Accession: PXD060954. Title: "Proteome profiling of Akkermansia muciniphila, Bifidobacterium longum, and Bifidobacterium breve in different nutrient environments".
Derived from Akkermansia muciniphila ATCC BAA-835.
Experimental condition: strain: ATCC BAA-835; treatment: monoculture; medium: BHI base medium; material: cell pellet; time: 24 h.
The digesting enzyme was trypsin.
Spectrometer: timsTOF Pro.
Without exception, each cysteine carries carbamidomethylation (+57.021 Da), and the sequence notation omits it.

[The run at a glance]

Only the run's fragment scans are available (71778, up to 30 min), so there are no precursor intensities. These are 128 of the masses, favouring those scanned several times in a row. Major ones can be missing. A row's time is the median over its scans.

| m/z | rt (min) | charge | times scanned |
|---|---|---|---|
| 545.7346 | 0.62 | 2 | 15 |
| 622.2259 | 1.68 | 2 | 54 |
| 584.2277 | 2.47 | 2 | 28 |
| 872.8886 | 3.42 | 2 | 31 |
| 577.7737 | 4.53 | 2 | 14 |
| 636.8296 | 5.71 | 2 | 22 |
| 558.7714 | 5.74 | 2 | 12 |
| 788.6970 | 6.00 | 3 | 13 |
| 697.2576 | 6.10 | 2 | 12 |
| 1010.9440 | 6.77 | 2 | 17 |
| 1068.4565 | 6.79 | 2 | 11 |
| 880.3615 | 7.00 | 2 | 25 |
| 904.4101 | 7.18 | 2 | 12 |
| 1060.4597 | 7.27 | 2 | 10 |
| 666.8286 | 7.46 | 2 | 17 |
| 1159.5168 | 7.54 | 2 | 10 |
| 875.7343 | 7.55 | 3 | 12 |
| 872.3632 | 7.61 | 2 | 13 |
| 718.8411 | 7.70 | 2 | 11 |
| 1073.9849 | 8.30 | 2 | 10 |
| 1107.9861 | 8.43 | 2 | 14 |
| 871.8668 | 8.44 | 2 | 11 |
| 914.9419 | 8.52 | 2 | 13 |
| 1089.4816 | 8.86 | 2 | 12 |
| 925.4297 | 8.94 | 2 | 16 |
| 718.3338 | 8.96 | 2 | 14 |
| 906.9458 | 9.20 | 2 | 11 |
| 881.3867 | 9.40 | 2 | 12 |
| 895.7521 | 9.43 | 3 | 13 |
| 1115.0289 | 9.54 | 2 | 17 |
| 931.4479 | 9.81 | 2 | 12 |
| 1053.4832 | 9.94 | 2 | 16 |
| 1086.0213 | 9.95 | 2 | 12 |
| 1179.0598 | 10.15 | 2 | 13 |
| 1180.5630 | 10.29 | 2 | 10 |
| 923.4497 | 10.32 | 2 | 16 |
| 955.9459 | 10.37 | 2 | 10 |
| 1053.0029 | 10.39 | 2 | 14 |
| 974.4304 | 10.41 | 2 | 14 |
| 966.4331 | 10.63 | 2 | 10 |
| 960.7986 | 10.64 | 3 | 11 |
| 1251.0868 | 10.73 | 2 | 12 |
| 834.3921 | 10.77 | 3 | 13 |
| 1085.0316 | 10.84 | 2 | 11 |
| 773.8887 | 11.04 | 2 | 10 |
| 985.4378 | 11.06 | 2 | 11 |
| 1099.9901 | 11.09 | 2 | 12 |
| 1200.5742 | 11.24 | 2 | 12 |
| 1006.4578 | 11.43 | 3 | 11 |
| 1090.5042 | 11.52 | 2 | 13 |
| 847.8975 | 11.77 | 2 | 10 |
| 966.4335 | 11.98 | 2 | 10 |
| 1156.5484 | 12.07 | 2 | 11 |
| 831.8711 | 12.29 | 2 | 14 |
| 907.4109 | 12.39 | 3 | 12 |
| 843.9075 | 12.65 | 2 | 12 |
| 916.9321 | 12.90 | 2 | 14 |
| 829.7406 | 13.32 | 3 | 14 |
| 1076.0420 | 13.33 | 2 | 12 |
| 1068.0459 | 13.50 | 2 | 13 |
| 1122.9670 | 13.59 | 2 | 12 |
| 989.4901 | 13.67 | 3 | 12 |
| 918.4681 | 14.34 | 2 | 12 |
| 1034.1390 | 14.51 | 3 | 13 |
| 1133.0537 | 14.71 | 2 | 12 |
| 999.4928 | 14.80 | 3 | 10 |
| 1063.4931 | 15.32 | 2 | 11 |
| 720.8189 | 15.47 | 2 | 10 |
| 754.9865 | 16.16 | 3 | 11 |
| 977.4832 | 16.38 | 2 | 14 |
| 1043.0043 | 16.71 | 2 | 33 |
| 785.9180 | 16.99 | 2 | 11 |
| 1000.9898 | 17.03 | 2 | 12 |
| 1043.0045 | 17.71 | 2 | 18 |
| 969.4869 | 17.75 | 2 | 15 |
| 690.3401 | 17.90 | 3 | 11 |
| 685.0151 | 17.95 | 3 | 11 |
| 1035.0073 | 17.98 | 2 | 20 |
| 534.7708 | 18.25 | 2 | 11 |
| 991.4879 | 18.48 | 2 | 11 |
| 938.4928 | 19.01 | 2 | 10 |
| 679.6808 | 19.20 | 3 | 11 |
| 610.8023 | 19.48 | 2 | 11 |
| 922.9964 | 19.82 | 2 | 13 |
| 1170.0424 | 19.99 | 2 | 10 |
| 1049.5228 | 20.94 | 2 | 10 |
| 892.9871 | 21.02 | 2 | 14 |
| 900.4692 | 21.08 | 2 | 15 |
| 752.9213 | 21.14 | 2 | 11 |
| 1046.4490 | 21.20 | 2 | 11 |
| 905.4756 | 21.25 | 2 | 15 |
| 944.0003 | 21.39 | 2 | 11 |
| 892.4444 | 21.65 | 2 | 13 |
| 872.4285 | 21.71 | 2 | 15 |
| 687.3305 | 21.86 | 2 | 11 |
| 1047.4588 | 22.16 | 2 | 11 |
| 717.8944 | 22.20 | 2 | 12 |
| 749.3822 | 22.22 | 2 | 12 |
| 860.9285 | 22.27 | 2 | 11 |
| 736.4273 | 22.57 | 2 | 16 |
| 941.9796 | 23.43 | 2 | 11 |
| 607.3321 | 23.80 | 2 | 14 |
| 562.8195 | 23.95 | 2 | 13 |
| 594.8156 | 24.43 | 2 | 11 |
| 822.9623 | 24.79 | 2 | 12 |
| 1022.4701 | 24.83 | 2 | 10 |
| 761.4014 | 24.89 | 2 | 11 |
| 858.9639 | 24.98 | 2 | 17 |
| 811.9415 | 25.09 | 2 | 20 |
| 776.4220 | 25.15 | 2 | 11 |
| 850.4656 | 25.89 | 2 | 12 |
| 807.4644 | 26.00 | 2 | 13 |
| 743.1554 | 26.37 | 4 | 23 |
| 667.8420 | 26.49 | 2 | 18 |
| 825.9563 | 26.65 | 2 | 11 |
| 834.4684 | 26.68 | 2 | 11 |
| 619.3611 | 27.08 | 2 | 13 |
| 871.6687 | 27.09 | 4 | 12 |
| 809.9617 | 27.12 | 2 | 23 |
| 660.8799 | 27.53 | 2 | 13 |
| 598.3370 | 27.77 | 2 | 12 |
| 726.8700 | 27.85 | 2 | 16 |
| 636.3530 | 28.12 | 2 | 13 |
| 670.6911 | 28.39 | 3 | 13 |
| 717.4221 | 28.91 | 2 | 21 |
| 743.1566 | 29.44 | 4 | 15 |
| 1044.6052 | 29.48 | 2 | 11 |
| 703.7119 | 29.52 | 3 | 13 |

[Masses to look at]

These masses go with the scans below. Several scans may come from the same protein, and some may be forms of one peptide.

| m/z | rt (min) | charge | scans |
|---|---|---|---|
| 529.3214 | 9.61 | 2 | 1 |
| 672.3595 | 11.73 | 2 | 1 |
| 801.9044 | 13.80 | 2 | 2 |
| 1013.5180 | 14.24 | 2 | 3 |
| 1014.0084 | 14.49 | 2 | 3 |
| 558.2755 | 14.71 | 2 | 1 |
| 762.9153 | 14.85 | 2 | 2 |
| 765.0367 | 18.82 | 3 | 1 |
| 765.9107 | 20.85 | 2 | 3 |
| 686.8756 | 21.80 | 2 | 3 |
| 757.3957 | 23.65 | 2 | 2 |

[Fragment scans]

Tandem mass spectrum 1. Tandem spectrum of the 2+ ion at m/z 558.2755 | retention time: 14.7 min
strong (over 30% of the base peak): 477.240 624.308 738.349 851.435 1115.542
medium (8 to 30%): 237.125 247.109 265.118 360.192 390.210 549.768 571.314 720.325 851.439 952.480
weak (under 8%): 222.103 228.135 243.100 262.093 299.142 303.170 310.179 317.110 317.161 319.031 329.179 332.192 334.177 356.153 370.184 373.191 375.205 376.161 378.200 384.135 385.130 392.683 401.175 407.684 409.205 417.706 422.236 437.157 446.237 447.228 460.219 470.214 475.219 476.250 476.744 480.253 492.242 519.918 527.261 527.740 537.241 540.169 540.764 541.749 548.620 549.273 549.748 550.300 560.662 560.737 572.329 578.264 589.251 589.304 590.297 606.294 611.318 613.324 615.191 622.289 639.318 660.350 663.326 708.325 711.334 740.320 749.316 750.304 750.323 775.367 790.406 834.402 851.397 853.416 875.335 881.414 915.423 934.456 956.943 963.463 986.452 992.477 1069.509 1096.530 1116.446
Labelled peaks: 390.210 [y4]; 477.240 [y5 +S]; 624.308 [y6 +F]; 738.349 [y7 +N]; 851.435 [y8 +L]; 952.480 [y9 +T]; 476.744 [y9²⁺]; 265.118 [b2 +YT]; 378.200 [b3 +L]; 492.242 [b4 +N]; 639.318 [b5 +F]; 460.219 [y5-NH3]; 606.294 [y6-H2O]; 834.402 [y8-NH3]; 417.706 [y8-NH3²⁺]; 247.109 [b2-H2O]; 360.192 [b3-H2O]; 475.219 [b4-NH3]; 622.289 [b5-NH3]; 708.325 [b6-H2O]; 237.125 [a2]; 611.318 [a5]; 549.273 [precursor-H2O²⁺]; 549.768 [precursor-NH3²⁺]; 1115.542 [precursor]; 228.135 [internal LN]; 329.179 [internal TLN]; 375.205 [internal LNF]; 476.250 [internal TLNF]
Suggested sequence: YTLNFSSGAR
Confidence in the match: very high

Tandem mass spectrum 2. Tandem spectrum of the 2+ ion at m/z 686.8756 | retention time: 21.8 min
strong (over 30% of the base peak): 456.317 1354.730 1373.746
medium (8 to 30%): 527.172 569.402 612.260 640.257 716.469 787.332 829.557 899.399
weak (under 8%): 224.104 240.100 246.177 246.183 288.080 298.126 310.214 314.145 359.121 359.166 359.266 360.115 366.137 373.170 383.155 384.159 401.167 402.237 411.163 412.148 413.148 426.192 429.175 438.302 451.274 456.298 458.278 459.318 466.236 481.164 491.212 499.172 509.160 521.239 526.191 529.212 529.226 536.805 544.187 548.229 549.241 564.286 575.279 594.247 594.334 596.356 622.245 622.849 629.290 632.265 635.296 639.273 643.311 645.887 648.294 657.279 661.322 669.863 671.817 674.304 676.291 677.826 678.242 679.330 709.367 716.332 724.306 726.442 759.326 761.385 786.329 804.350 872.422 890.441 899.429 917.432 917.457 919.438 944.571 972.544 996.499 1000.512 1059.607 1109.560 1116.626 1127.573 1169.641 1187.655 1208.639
Labelled peaks: 246.183 [y2 +VK]; 359.266 [y3 +I]; 456.317 [y4 +P]; 569.402 [y5 +I]; 716.469 [y6 +F]; 829.557 [y7 +I]; 944.571 [y8 +D]; 1059.607 [y9 +D]; 1116.626 [y10 +G]; 1187.655 [y11 +A]; 594.334 [y11²⁺]; 622.849 [y12²⁺ +G]; 314.145 [b4]; 429.175 [b5 +D]; 657.279 [b7 +DI]; 804.350 [b8 +F]; 917.432 [b9 +I]; 1127.573 [b11 +PI]; 1169.641 [y11-H2O]; 240.100 [b3-NH3]; 411.163 [b5-H2O]; 412.148 [b5-NH3]; 526.191 [b6-H2O]; 527.172 [b6-NH3]; 639.273 [b7-H2O]; 640.257 [b7-NH3]; 786.329 [b8-H2O]; 787.332 [b8-NH3]; 899.429 [b9-H2O]; 1109.560 [b11-H2O]; 1208.639 [b12-H2O]; 629.290 [a7]; 288.080 [internal GDD]; 310.214 [internal PIV]; 359.121 [internal AGDD]; 401.167 [internal GDDI]; 491.212 [internal DDIF]
Suggested sequence: QGAGDDIFIPIVK
Confidence in the match: very high

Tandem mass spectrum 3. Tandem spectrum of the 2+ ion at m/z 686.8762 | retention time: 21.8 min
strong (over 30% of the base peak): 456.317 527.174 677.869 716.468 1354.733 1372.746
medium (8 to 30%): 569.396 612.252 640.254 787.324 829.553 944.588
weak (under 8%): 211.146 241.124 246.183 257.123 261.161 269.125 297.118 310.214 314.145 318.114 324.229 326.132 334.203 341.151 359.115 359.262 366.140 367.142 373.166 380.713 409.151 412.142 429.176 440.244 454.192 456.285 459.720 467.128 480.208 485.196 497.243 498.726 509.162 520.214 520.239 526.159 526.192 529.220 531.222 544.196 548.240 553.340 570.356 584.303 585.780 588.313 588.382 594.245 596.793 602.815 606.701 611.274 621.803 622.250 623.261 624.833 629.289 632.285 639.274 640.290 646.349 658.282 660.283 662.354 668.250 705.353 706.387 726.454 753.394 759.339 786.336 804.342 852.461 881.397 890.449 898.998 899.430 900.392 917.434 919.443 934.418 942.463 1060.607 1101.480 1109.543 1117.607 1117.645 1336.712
Same precursor as scan 2 and at about the same time. The peaks in common include scan 2's b9, y2, y3, y4, y5, y6, y7 and y8.
Labelled peaks: 246.183 [y2 +VK]; 359.262 [y3 +I]; 456.317 [y4 +P]; 569.396 [y5 +I]; 716.468 [y6 +F]; 829.553 [y7 +I]; 944.588 [y8 +D]; 257.123 [b3 +QGA]; 314.145 [b4 +G]; 429.176 [b5 +D]; 544.196 [b6 +D]; 804.342 [b8 +IF]; 917.434 [b9 +I]; 297.118 [b4-NH3]; 412.142 [b5-NH3]; 526.192 [b6-H2O]; 527.174 [b6-NH3]; 639.274 [b7-H2O]; 640.254 [b7-NH3]; 786.336 [b8-H2O]; 787.324 [b8-NH3]; 899.430 [b9-H2O]; 900.392 [b9-NH3]; 1109.543 [b11-H2O]; 677.869 [precursor-H2O²⁺]; 1372.746 [precursor]; 261.161 [internal IF]; 324.229 [internal IPI]
Suggested sequence: QGAGDDIFIPIVK
Confidence in the match: very high

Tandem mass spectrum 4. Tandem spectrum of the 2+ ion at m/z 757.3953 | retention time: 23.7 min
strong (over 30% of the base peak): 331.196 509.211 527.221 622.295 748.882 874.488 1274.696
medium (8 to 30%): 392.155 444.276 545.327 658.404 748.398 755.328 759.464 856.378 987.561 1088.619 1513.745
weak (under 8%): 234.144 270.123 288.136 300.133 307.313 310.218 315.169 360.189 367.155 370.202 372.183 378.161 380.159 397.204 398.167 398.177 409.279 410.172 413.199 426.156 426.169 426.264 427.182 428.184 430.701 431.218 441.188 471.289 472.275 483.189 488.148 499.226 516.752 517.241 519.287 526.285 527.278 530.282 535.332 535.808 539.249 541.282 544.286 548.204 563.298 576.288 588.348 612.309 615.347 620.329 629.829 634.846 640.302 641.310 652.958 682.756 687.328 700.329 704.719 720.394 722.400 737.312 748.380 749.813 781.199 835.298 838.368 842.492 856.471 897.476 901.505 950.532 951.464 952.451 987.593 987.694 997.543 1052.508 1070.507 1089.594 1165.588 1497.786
Labelled peaks: 234.144 [y2 +SK]; 331.196 [y3 +P]; 444.276 [y4 +L]; 545.327 [y5 +T]; 658.404 [y6 +L]; 759.464 [y7 +T]; 874.488 [y8 +D]; 987.561 [y9 +L]; 1088.619 [y10 +T]; 1274.696 [y11 +W]; 426.169 [b3 +(-17.03)-QQW]; 527.221 [b4 +T]; 640.302 [b5 +L]; 755.328 [b6 +D]; 856.378 [b7 +T]; 1070.507 [b9 +LT]; 426.264 [y4-H2O]; 856.471 [y8-H2O]; 535.808 [y10-H2O²⁺]; 509.211 [b4-H2O]; 622.295 [b5-H2O]; 737.312 [b6-H2O]; 838.368 [b7-H2O]; 951.464 [b8-H2O]; 952.451 [b8-NH3]; 1052.508 [b9-H2O]; 1165.588 [b10-H2O]; 398.177 [a3]; 499.226 [a4]; 612.309 [a5]; 748.398 [precursor-H2O²⁺]; 748.882 [precursor-NH3²⁺]
Suggested sequence: (-17.03)-QQWTLDTLTLPSK
Confidence in the match: very high

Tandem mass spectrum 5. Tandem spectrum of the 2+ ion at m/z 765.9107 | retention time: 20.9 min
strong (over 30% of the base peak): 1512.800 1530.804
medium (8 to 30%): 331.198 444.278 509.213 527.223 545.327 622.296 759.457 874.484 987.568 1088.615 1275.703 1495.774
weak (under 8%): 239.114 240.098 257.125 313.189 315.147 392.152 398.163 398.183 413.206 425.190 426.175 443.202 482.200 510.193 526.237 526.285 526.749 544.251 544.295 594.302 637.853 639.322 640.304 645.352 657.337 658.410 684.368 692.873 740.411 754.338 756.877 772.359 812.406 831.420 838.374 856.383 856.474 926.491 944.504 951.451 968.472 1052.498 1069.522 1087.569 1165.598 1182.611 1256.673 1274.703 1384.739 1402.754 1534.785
Against scan 4, the neutral mass is about 17.03 Da heavier. Recurring here: that scan's y4, y5, y6, y7, y8, y9, y10 and y11. Shifted by that mass: that scan's b3 to 443.202, b4 to 544.251, b5 to 657.337, b6 to 772.359.
Labelled peaks: 331.198 [y3 +PSK]; 444.278 [y4 +L]; 545.327 [y5 +T]; 658.410 [y6 +L]; 759.457 [y7 +T]; 874.484 [y8 +D]; 987.568 [y9 +L]; 1088.615 [y10 +T]; 1274.703 [y11 +W]; 637.853 [y11²⁺]; 1402.754 [y12 +Q]; 257.125 [b2 +QQ]; 443.202 [b3 +W]; 544.251 [b4 +T]; 657.337 [b5 +L]; 772.359 [b6 +D]; 313.189 [y3-H2O]; 856.474 [y8-H2O]; 1256.673 [y11-H2O]; 1384.739 [y12-H2O]; 692.873 [y12-H2O²⁺]; 239.114 [b2-H2O]; 240.098 [b2-NH3]; 425.190 [b3-H2O]; 426.175 [b3-NH3]; 526.237 [b4-H2O]; 527.223 [b4-NH3]; 639.322 [b5-H2O]; 640.304 [b5-NH3]; 856.383 [b7-NH3]; 968.472 [b8-H2O]; 1069.522 [b9-H2O]; 1182.611 [b10-H2O]; 1530.804 [precursor]; 1275.703 [y11 13C]
Suggested sequence: QQWTLDTLTLPSK
Confidence in the match: very high

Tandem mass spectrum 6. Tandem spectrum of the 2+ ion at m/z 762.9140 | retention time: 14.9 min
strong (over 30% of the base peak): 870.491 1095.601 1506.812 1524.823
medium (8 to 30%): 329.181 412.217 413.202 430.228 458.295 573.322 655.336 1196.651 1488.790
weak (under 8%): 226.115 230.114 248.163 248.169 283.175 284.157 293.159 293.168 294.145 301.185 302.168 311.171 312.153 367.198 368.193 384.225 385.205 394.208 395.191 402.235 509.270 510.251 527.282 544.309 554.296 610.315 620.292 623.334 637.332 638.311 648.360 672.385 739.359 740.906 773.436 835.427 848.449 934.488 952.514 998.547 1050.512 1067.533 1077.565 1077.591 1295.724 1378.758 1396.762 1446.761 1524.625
Labelled peaks: 248.163 [y2 +TK]; 458.295 [y4 +PL]; 573.322 [y5 +D]; 672.385 [y6 +V]; 773.436 [y7 +T]; 870.491 [y8 +P]; 998.547 [y9 +Q]; 1095.601 [y10 +P]; 1196.651 [y11 +T]; 1295.724 [y12 +V]; 648.360 [y12²⁺]; 1396.762 [y13 +T]; 230.114 [b2 +QT]; 329.181 [b3 +V]; 430.228 [b4 +T]; 527.282 [b5 +P]; 655.336 [b6 +Q]; 952.514 [b9 +PTV]; 1067.533 [b10 +D]; 1077.591 [y10-H2O]; 1378.758 [y13-H2O]; 311.171 [b3-H2O]; 312.153 [b3-NH3]; 412.217 [b4-H2O]; 413.202 [b4-NH3]; 509.270 [b5-H2O]; 510.251 [b5-NH3]; 637.332 [b6-H2O]; 638.311 [b6-NH3]; 835.427 [b8-H2O]; 934.488 [b9-H2O]; 1050.512 [b10-NH3]; 301.185 [a3]; 402.235 [a4]; 1524.823 [precursor]; 284.157 [internal TVT-H2O]; 302.168 [internal TVT]; 623.334 [internal PTVDPL]
Suggested sequence: QTVTPQPTVDPLTK
Confidence in the match: very high

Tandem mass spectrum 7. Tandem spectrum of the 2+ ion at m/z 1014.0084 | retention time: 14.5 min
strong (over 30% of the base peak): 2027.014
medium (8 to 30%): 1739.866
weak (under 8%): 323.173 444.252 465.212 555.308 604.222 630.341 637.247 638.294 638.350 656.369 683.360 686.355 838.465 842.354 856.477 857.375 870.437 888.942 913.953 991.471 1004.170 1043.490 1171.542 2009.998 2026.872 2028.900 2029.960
Labelled peaks: 444.252 [y4]; 686.355 [y7 +GAN]; 1043.490 [y10 +NN(+0.98)Q]; 1171.542 [y12 +GA]; 1739.866 [y18]; 870.437 [y18²⁺]; 913.953 [y19²⁺ +S]; 555.308 [b6]; 656.369 [b7 +T]; 856.477 [b9 +SI]; 638.350 [b7-H2O]; 838.465 [b9-H2O]; 2027.014 [precursor]
Suggested sequence: LSSPGITSIGANN(+0.98)QGANPTAR
Confidence in the match: low
Not ruled out: LSSPGITSIGAN(+0.98)NQGANPTAR (low); LSSPGITSIGANNQ(+0.98)GANPTAR (very low)

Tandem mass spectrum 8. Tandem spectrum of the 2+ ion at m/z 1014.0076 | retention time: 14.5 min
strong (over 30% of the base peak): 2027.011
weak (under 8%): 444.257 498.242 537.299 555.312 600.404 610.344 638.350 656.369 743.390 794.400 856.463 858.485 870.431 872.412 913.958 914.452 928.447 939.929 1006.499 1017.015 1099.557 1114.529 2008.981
Labelled peaks: 444.257 [y4]; 928.447 [y9]; 1114.529 [y11 +AN(+0.98)]; 870.431 [y18²⁺]; 913.958 [y19²⁺ +S]; 555.312 [b6]; 656.369 [b7 +T]; 743.390 [b8 +S]; 856.463 [b9 +I]; 1099.557 [b12 +GAN(+0.98)]; 537.299 [b6-H2O]; 638.350 [b7-H2O]; 2027.011 [precursor]
Suggested sequence: LSSPGITSIGAN(+0.98)NQGANPTAR
Confidence in the match: high

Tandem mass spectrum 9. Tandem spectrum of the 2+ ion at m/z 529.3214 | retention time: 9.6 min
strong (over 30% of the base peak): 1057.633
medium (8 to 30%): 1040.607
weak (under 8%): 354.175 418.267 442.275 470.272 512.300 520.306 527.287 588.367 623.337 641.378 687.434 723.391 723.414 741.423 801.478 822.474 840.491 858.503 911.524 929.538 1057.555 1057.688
Labelled peaks: 418.267 [y4]; 588.367 [y6 +GL]; 687.434 [y7 +V]; 801.478 [y8 +N]; 858.503 [y9 +G]; 929.538 [y10 +A]; 470.272 [b5]; 527.287 [b6 +G]; 741.423 [b8 +LT]; 840.491 [b9 +V]; 911.524 [b10 +A]; 354.175 [b4-NH3]; 723.414 [b8-H2O]; 822.474 [b9-H2O]; 442.275 [a5]; 520.306 [precursor-H2O²⁺]; 1057.633 [precursor]
Suggested sequence: KAGNVGLTVAK
Confidence in the match: very high

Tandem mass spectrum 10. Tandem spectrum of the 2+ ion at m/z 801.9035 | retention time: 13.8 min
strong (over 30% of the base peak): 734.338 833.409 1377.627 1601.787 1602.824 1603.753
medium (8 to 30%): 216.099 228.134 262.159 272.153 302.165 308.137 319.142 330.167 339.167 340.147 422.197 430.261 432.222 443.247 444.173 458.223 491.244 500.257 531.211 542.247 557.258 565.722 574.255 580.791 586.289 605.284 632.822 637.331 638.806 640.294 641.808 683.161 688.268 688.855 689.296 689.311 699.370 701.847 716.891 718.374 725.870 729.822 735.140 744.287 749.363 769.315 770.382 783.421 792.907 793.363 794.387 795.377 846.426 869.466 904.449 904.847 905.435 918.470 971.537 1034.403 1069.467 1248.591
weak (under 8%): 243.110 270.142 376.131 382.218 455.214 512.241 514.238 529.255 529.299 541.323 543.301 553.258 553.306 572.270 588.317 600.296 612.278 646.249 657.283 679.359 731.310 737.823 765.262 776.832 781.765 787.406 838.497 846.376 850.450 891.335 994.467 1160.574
Labelled peaks: 734.338 [y6]; 833.409 [y7 +V]; 904.449 [y8 +A]; 1160.574 [y10 +QQ]; 580.791 [y10²⁺]; 637.331 [y11²⁺ +I]; 701.847 [y12²⁺ +E]; 330.167 [b3 +SLE]; 443.247 [b4 +I]; 699.370 [b6 +QQ]; 869.466 [b8 +AV]; 572.270 [y10-NH3²⁺]; 553.306 [b5-H2O]; 792.907 [precursor-H2O²⁺]
Suggested sequence: SLEIQQAVTENQSR
Confidence in the match: high
Looks chimeric with: LNEAEMAQLNADASK, 2+, precursor 802.88. Ions: 228.134 [b2]; 491.244 [y5]; 557.258 [b5]; 718.374 [y7]; 846.426 [y8]; 1248.591 [y12]; 1377.627 [y13]

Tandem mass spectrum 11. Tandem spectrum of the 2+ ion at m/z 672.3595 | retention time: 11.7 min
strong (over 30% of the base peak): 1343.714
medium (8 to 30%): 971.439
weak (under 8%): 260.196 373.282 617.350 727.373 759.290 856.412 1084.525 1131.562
Labelled peaks: 260.196 [y2 +LK]; 373.282 [y3 +I]; 617.350 [y5 +ED]; 1131.562 [y9]; 727.373 [b6]; 856.412 [b7 +E]; 971.439 [b8 +D]; 1084.525 [b9 +I]; 1343.714 [precursor]
Suggested sequence: VIQDRDEDILK
Confidence in the match: very high

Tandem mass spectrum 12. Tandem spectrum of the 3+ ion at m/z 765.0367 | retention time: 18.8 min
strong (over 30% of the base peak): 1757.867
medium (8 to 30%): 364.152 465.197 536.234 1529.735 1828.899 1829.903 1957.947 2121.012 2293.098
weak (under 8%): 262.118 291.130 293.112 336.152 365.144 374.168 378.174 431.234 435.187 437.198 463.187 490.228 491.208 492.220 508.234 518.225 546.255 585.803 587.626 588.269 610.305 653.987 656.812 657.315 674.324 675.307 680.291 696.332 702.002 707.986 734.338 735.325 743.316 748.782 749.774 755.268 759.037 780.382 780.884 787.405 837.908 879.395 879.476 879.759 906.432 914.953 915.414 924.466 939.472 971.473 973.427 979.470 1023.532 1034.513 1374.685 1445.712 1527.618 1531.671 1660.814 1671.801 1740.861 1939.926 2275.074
Labelled peaks: 431.234 [y4]; 546.255 [y5 +D]; 674.324 [y6 +Q]; 787.405 [y7 +L]; 924.466 [y8 +H]; 1023.532 [y9 +V]; 585.803 [y10²⁺ +F]; 1374.685 [y12 +GF]; 1445.712 [y13 +A]; 780.382 [y14²⁺ +N]; 1660.814 [y15 +T]; 1757.867 [y16 +P]; 1828.899 [y17 +A]; 914.953 [y17²⁺]; 1957.947 [y18 +E]; 979.470 [y18²⁺]; 2121.012 [y19 +Y]; 336.152 [b3 +TAY]; 465.197 [b4 +E]; 536.234 [b5 +A]; 734.338 [b7 +PT]; 1740.861 [y16-NH3]; 906.432 [y17-NH3²⁺]; 1939.926 [y18-H2O]; 518.225 [b5-H2O]; 759.037 [precursor-H2O³⁺]; 2293.098 [precursor]; 293.112 [internal YE]; 364.152 [internal AYE]; 435.187 [internal AYEA]; 780.884 [y14²⁺ 13C]; 1829.903 [y17 13C]
Suggested sequence: TAYEAPTNAGFFVHLQDAQGR
Confidence in the match: very high

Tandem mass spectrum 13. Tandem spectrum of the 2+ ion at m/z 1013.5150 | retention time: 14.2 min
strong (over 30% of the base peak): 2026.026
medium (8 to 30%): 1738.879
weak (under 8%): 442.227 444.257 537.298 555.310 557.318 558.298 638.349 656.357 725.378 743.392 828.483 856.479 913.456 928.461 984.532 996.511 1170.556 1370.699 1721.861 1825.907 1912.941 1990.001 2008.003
Relative to scan 8, the neutral mass is about 0.99 Da lighter. Recurring here: scan 8's b6, b7, b8, b9, y4 and y9. Moved by the same mass, divided by the ion's charge: scan 8's y19²⁺ to 913.456.
Labelled peaks: 444.257 [y4]; 558.298 [y5 +N]; 928.461 [y9]; 1170.556 [y12 +GAN]; 1738.879 [y18]; 1825.907 [y19 +S]; 913.456 [y19²⁺]; 1912.941 [y20 +S]; 442.227 [b5]; 555.310 [b6 +I]; 656.357 [b7 +T]; 743.392 [b8 +S]; 856.479 [b9 +I]; 984.532 [b11 +GA]; 1721.861 [y18-NH3]; 537.298 [b6-H2O]; 638.349 [b7-H2O]; 725.378 [b8-H2O]; 828.483 [a9]; 2026.026 [precursor]
Suggested sequence: LSSPGITSIGANNQGANPTAR
Confidence in the match: very high

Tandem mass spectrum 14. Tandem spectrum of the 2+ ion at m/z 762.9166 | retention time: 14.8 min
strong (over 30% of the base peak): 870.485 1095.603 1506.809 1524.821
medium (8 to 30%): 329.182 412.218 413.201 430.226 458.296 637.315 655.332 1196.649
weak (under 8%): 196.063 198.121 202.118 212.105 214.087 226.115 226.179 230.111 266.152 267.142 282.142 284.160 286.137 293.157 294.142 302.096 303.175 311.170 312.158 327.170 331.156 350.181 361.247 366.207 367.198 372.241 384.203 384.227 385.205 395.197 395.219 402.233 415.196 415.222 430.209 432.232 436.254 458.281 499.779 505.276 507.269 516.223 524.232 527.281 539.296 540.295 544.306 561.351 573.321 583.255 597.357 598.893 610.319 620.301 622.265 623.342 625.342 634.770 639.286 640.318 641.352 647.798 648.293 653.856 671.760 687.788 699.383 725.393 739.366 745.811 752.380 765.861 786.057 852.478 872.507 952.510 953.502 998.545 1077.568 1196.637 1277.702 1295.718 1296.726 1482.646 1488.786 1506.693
Same precursor as scan 6 and at about the same time. Recurring here: that scan's b9, y4, y5, y8, y9, y10, y11 and y12.
Labelled peaks: 361.247 [y3 +LTK]; 458.296 [y4 +P]; 573.321 [y5 +D]; 870.485 [y8 +PTV]; 998.545 [y9 +Q]; 499.779 [y9²⁺]; 1095.603 [y10 +P]; 1196.649 [y11 +T]; 1295.718 [y12 +V]; 230.111 [b2 +QT]; 329.182 [b3 +V]; 430.226 [b4 +T]; 527.281 [b5 +P]; 655.332 [b6 +Q]; 752.380 [b7 +P]; 952.510 [b9 +TV]; 852.478 [y8-H2O]; 539.296 [y10-H2O²⁺]; 1277.702 [y12-H2O]; 212.105 [b2-H2O]; 311.170 [b3-H2O]; 312.158 [b3-NH3]; 412.218 [b4-H2O]; 413.201 [b4-NH3]; 202.118 [a2]; 402.233 [a4]; 1524.821 [precursor]; 623.342 [internal PTVDPL]; 1296.726 [y12 13C]
Suggested sequence: QTVTPQPTVDPLTK
Confidence in the match: very high

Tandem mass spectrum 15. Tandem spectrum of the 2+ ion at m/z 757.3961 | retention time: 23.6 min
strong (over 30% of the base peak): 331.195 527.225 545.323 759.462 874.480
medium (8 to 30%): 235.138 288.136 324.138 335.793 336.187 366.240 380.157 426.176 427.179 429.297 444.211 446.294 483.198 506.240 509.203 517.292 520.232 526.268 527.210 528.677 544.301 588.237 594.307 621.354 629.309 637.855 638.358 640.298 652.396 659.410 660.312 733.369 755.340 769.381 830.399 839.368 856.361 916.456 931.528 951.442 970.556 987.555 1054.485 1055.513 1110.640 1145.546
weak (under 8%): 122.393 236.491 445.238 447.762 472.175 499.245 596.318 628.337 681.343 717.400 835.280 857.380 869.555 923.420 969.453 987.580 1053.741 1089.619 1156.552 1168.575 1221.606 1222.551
Same precursor as scan 4 and at about the same time. The peaks in common include scan 4's b4, b5, b6, y3, y5, y7, y8 and y9.
Labelled peaks: 331.195 [y3 +PSK]; 545.323 [y5 +TL]; 759.462 [y7 +TL]; 874.480 [y8 +D]; 987.580 [y9 +L]; 637.855 [y11²⁺ +WT]; 426.176 [b3 +(-17.03)-QQW]; 527.225 [b4 +T]; 640.298 [b5 +L]; 755.340 [b6 +D]; 969.453 [b8 +TL]; 970.556 [y9-NH3]; 839.368 [b7-NH3]; 951.442 [b8-H2O]
Suggested sequence: (-17.03)-QQWTLDTLTLPSK
Confidence in the match: very high

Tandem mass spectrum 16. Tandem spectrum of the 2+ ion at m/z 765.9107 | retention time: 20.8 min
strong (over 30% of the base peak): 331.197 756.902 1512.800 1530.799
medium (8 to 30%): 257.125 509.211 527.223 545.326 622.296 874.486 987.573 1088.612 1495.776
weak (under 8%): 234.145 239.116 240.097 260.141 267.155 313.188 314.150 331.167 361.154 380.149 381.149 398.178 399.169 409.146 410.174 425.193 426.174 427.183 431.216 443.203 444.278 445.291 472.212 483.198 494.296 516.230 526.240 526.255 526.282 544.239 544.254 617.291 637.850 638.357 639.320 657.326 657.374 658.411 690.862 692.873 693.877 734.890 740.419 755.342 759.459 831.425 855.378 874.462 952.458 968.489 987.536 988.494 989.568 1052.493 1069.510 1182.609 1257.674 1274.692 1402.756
The same precursor as scan 5 and at about the same time. Recurring here: scan 5's y6, y7, y8, y9, y10, y11, y11²⁺ and y12.
Labelled peaks: 234.145 [y2 +SK]; 331.197 [y3 +P]; 444.278 [y4 +L]; 545.326 [y5 +T]; 658.411 [y6 +L]; 759.459 [y7 +T]; 874.486 [y8 +D]; 987.573 [y9 +L]; 494.296 [y9²⁺]; 1088.612 [y10 +T]; 1274.692 [y11 +W]; 637.850 [y11²⁺]; 1402.756 [y12 +Q]; 257.125 [b2 +QQ]; 443.203 [b3 +W]; 544.254 [b4 +T]; 657.326 [b5 +L]; 313.188 [y3-H2O]; 1257.674 [y11-NH3]; 692.873 [y12-H2O²⁺]; 239.116 [b2-H2O]; 240.097 [b2-NH3]; 425.193 [b3-H2O]; 426.174 [b3-NH3]; 526.240 [b4-H2O]; 527.223 [b4-NH3]; 639.320 [b5-H2O]; 755.342 [b6-NH3]; 968.489 [b8-H2O]; 1069.510 [b9-H2O]; 1182.609 [b10-H2O]; 756.902 [precursor-H2O²⁺]; 431.216 [internal TLDT]; 638.357 [y11²⁺ 13C]
Suggested sequence: QQWTLDTLTLPSK
Confidence in the match: very high

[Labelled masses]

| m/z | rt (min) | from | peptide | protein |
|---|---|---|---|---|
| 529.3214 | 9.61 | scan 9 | KAGNVGLTVAK | OmpA/MotB domain protein (B2UPY4) |
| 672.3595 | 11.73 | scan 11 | VIQDRDEDILK | OmpA/MotB domain protein (B2UPY4) |
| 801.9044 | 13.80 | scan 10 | SLEIQQAVTENQSR | OmpA/MotB domain protein (B2UPY4) |
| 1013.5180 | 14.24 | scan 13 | LSSPGITSIGANNQGANPTAR | OmpA/MotB domain protein (B2UPY4) |
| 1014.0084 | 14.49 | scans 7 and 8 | LSSPGITSIGAN(+0.98)NQGANPTAR | OmpA/MotB domain protein (B2UPY4) |
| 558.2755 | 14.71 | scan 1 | YTLNFSSGAR | OmpA/MotB domain protein (B2UPY4) |
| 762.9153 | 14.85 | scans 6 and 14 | QTVTPQPTVDPLTK | OmpA/MotB domain protein (B2UPY4) |
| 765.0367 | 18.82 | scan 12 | TAYEAPTNAGFFVHLQDAQGR | OmpA/MotB domain protein (B2UPY4) |
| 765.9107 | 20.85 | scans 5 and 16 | QQWTLDTLTLPSK | OmpA/MotB domain protein (B2UPY4) |
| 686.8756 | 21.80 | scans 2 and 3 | QGAGDDIFIPIVK | OmpA/MotB domain protein (B2UPY4) |
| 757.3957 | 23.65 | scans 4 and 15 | (-17.03)-QQWTLDTLTLPSK | OmpA/MotB domain protein (B2UPY4) |

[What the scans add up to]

- Scans 1, 2, 3, 4, 5, 6, 7, 8, 9, 10, 11, 12, 13, 14, 15 and 16: 9 peptides of OmpA/MotB domain protein (Amuc_0682, B2UPY4). These scans cover residues 49-62, 91-115, 128-158, 169-181, 252-283 and 306-318 of its 439 residues.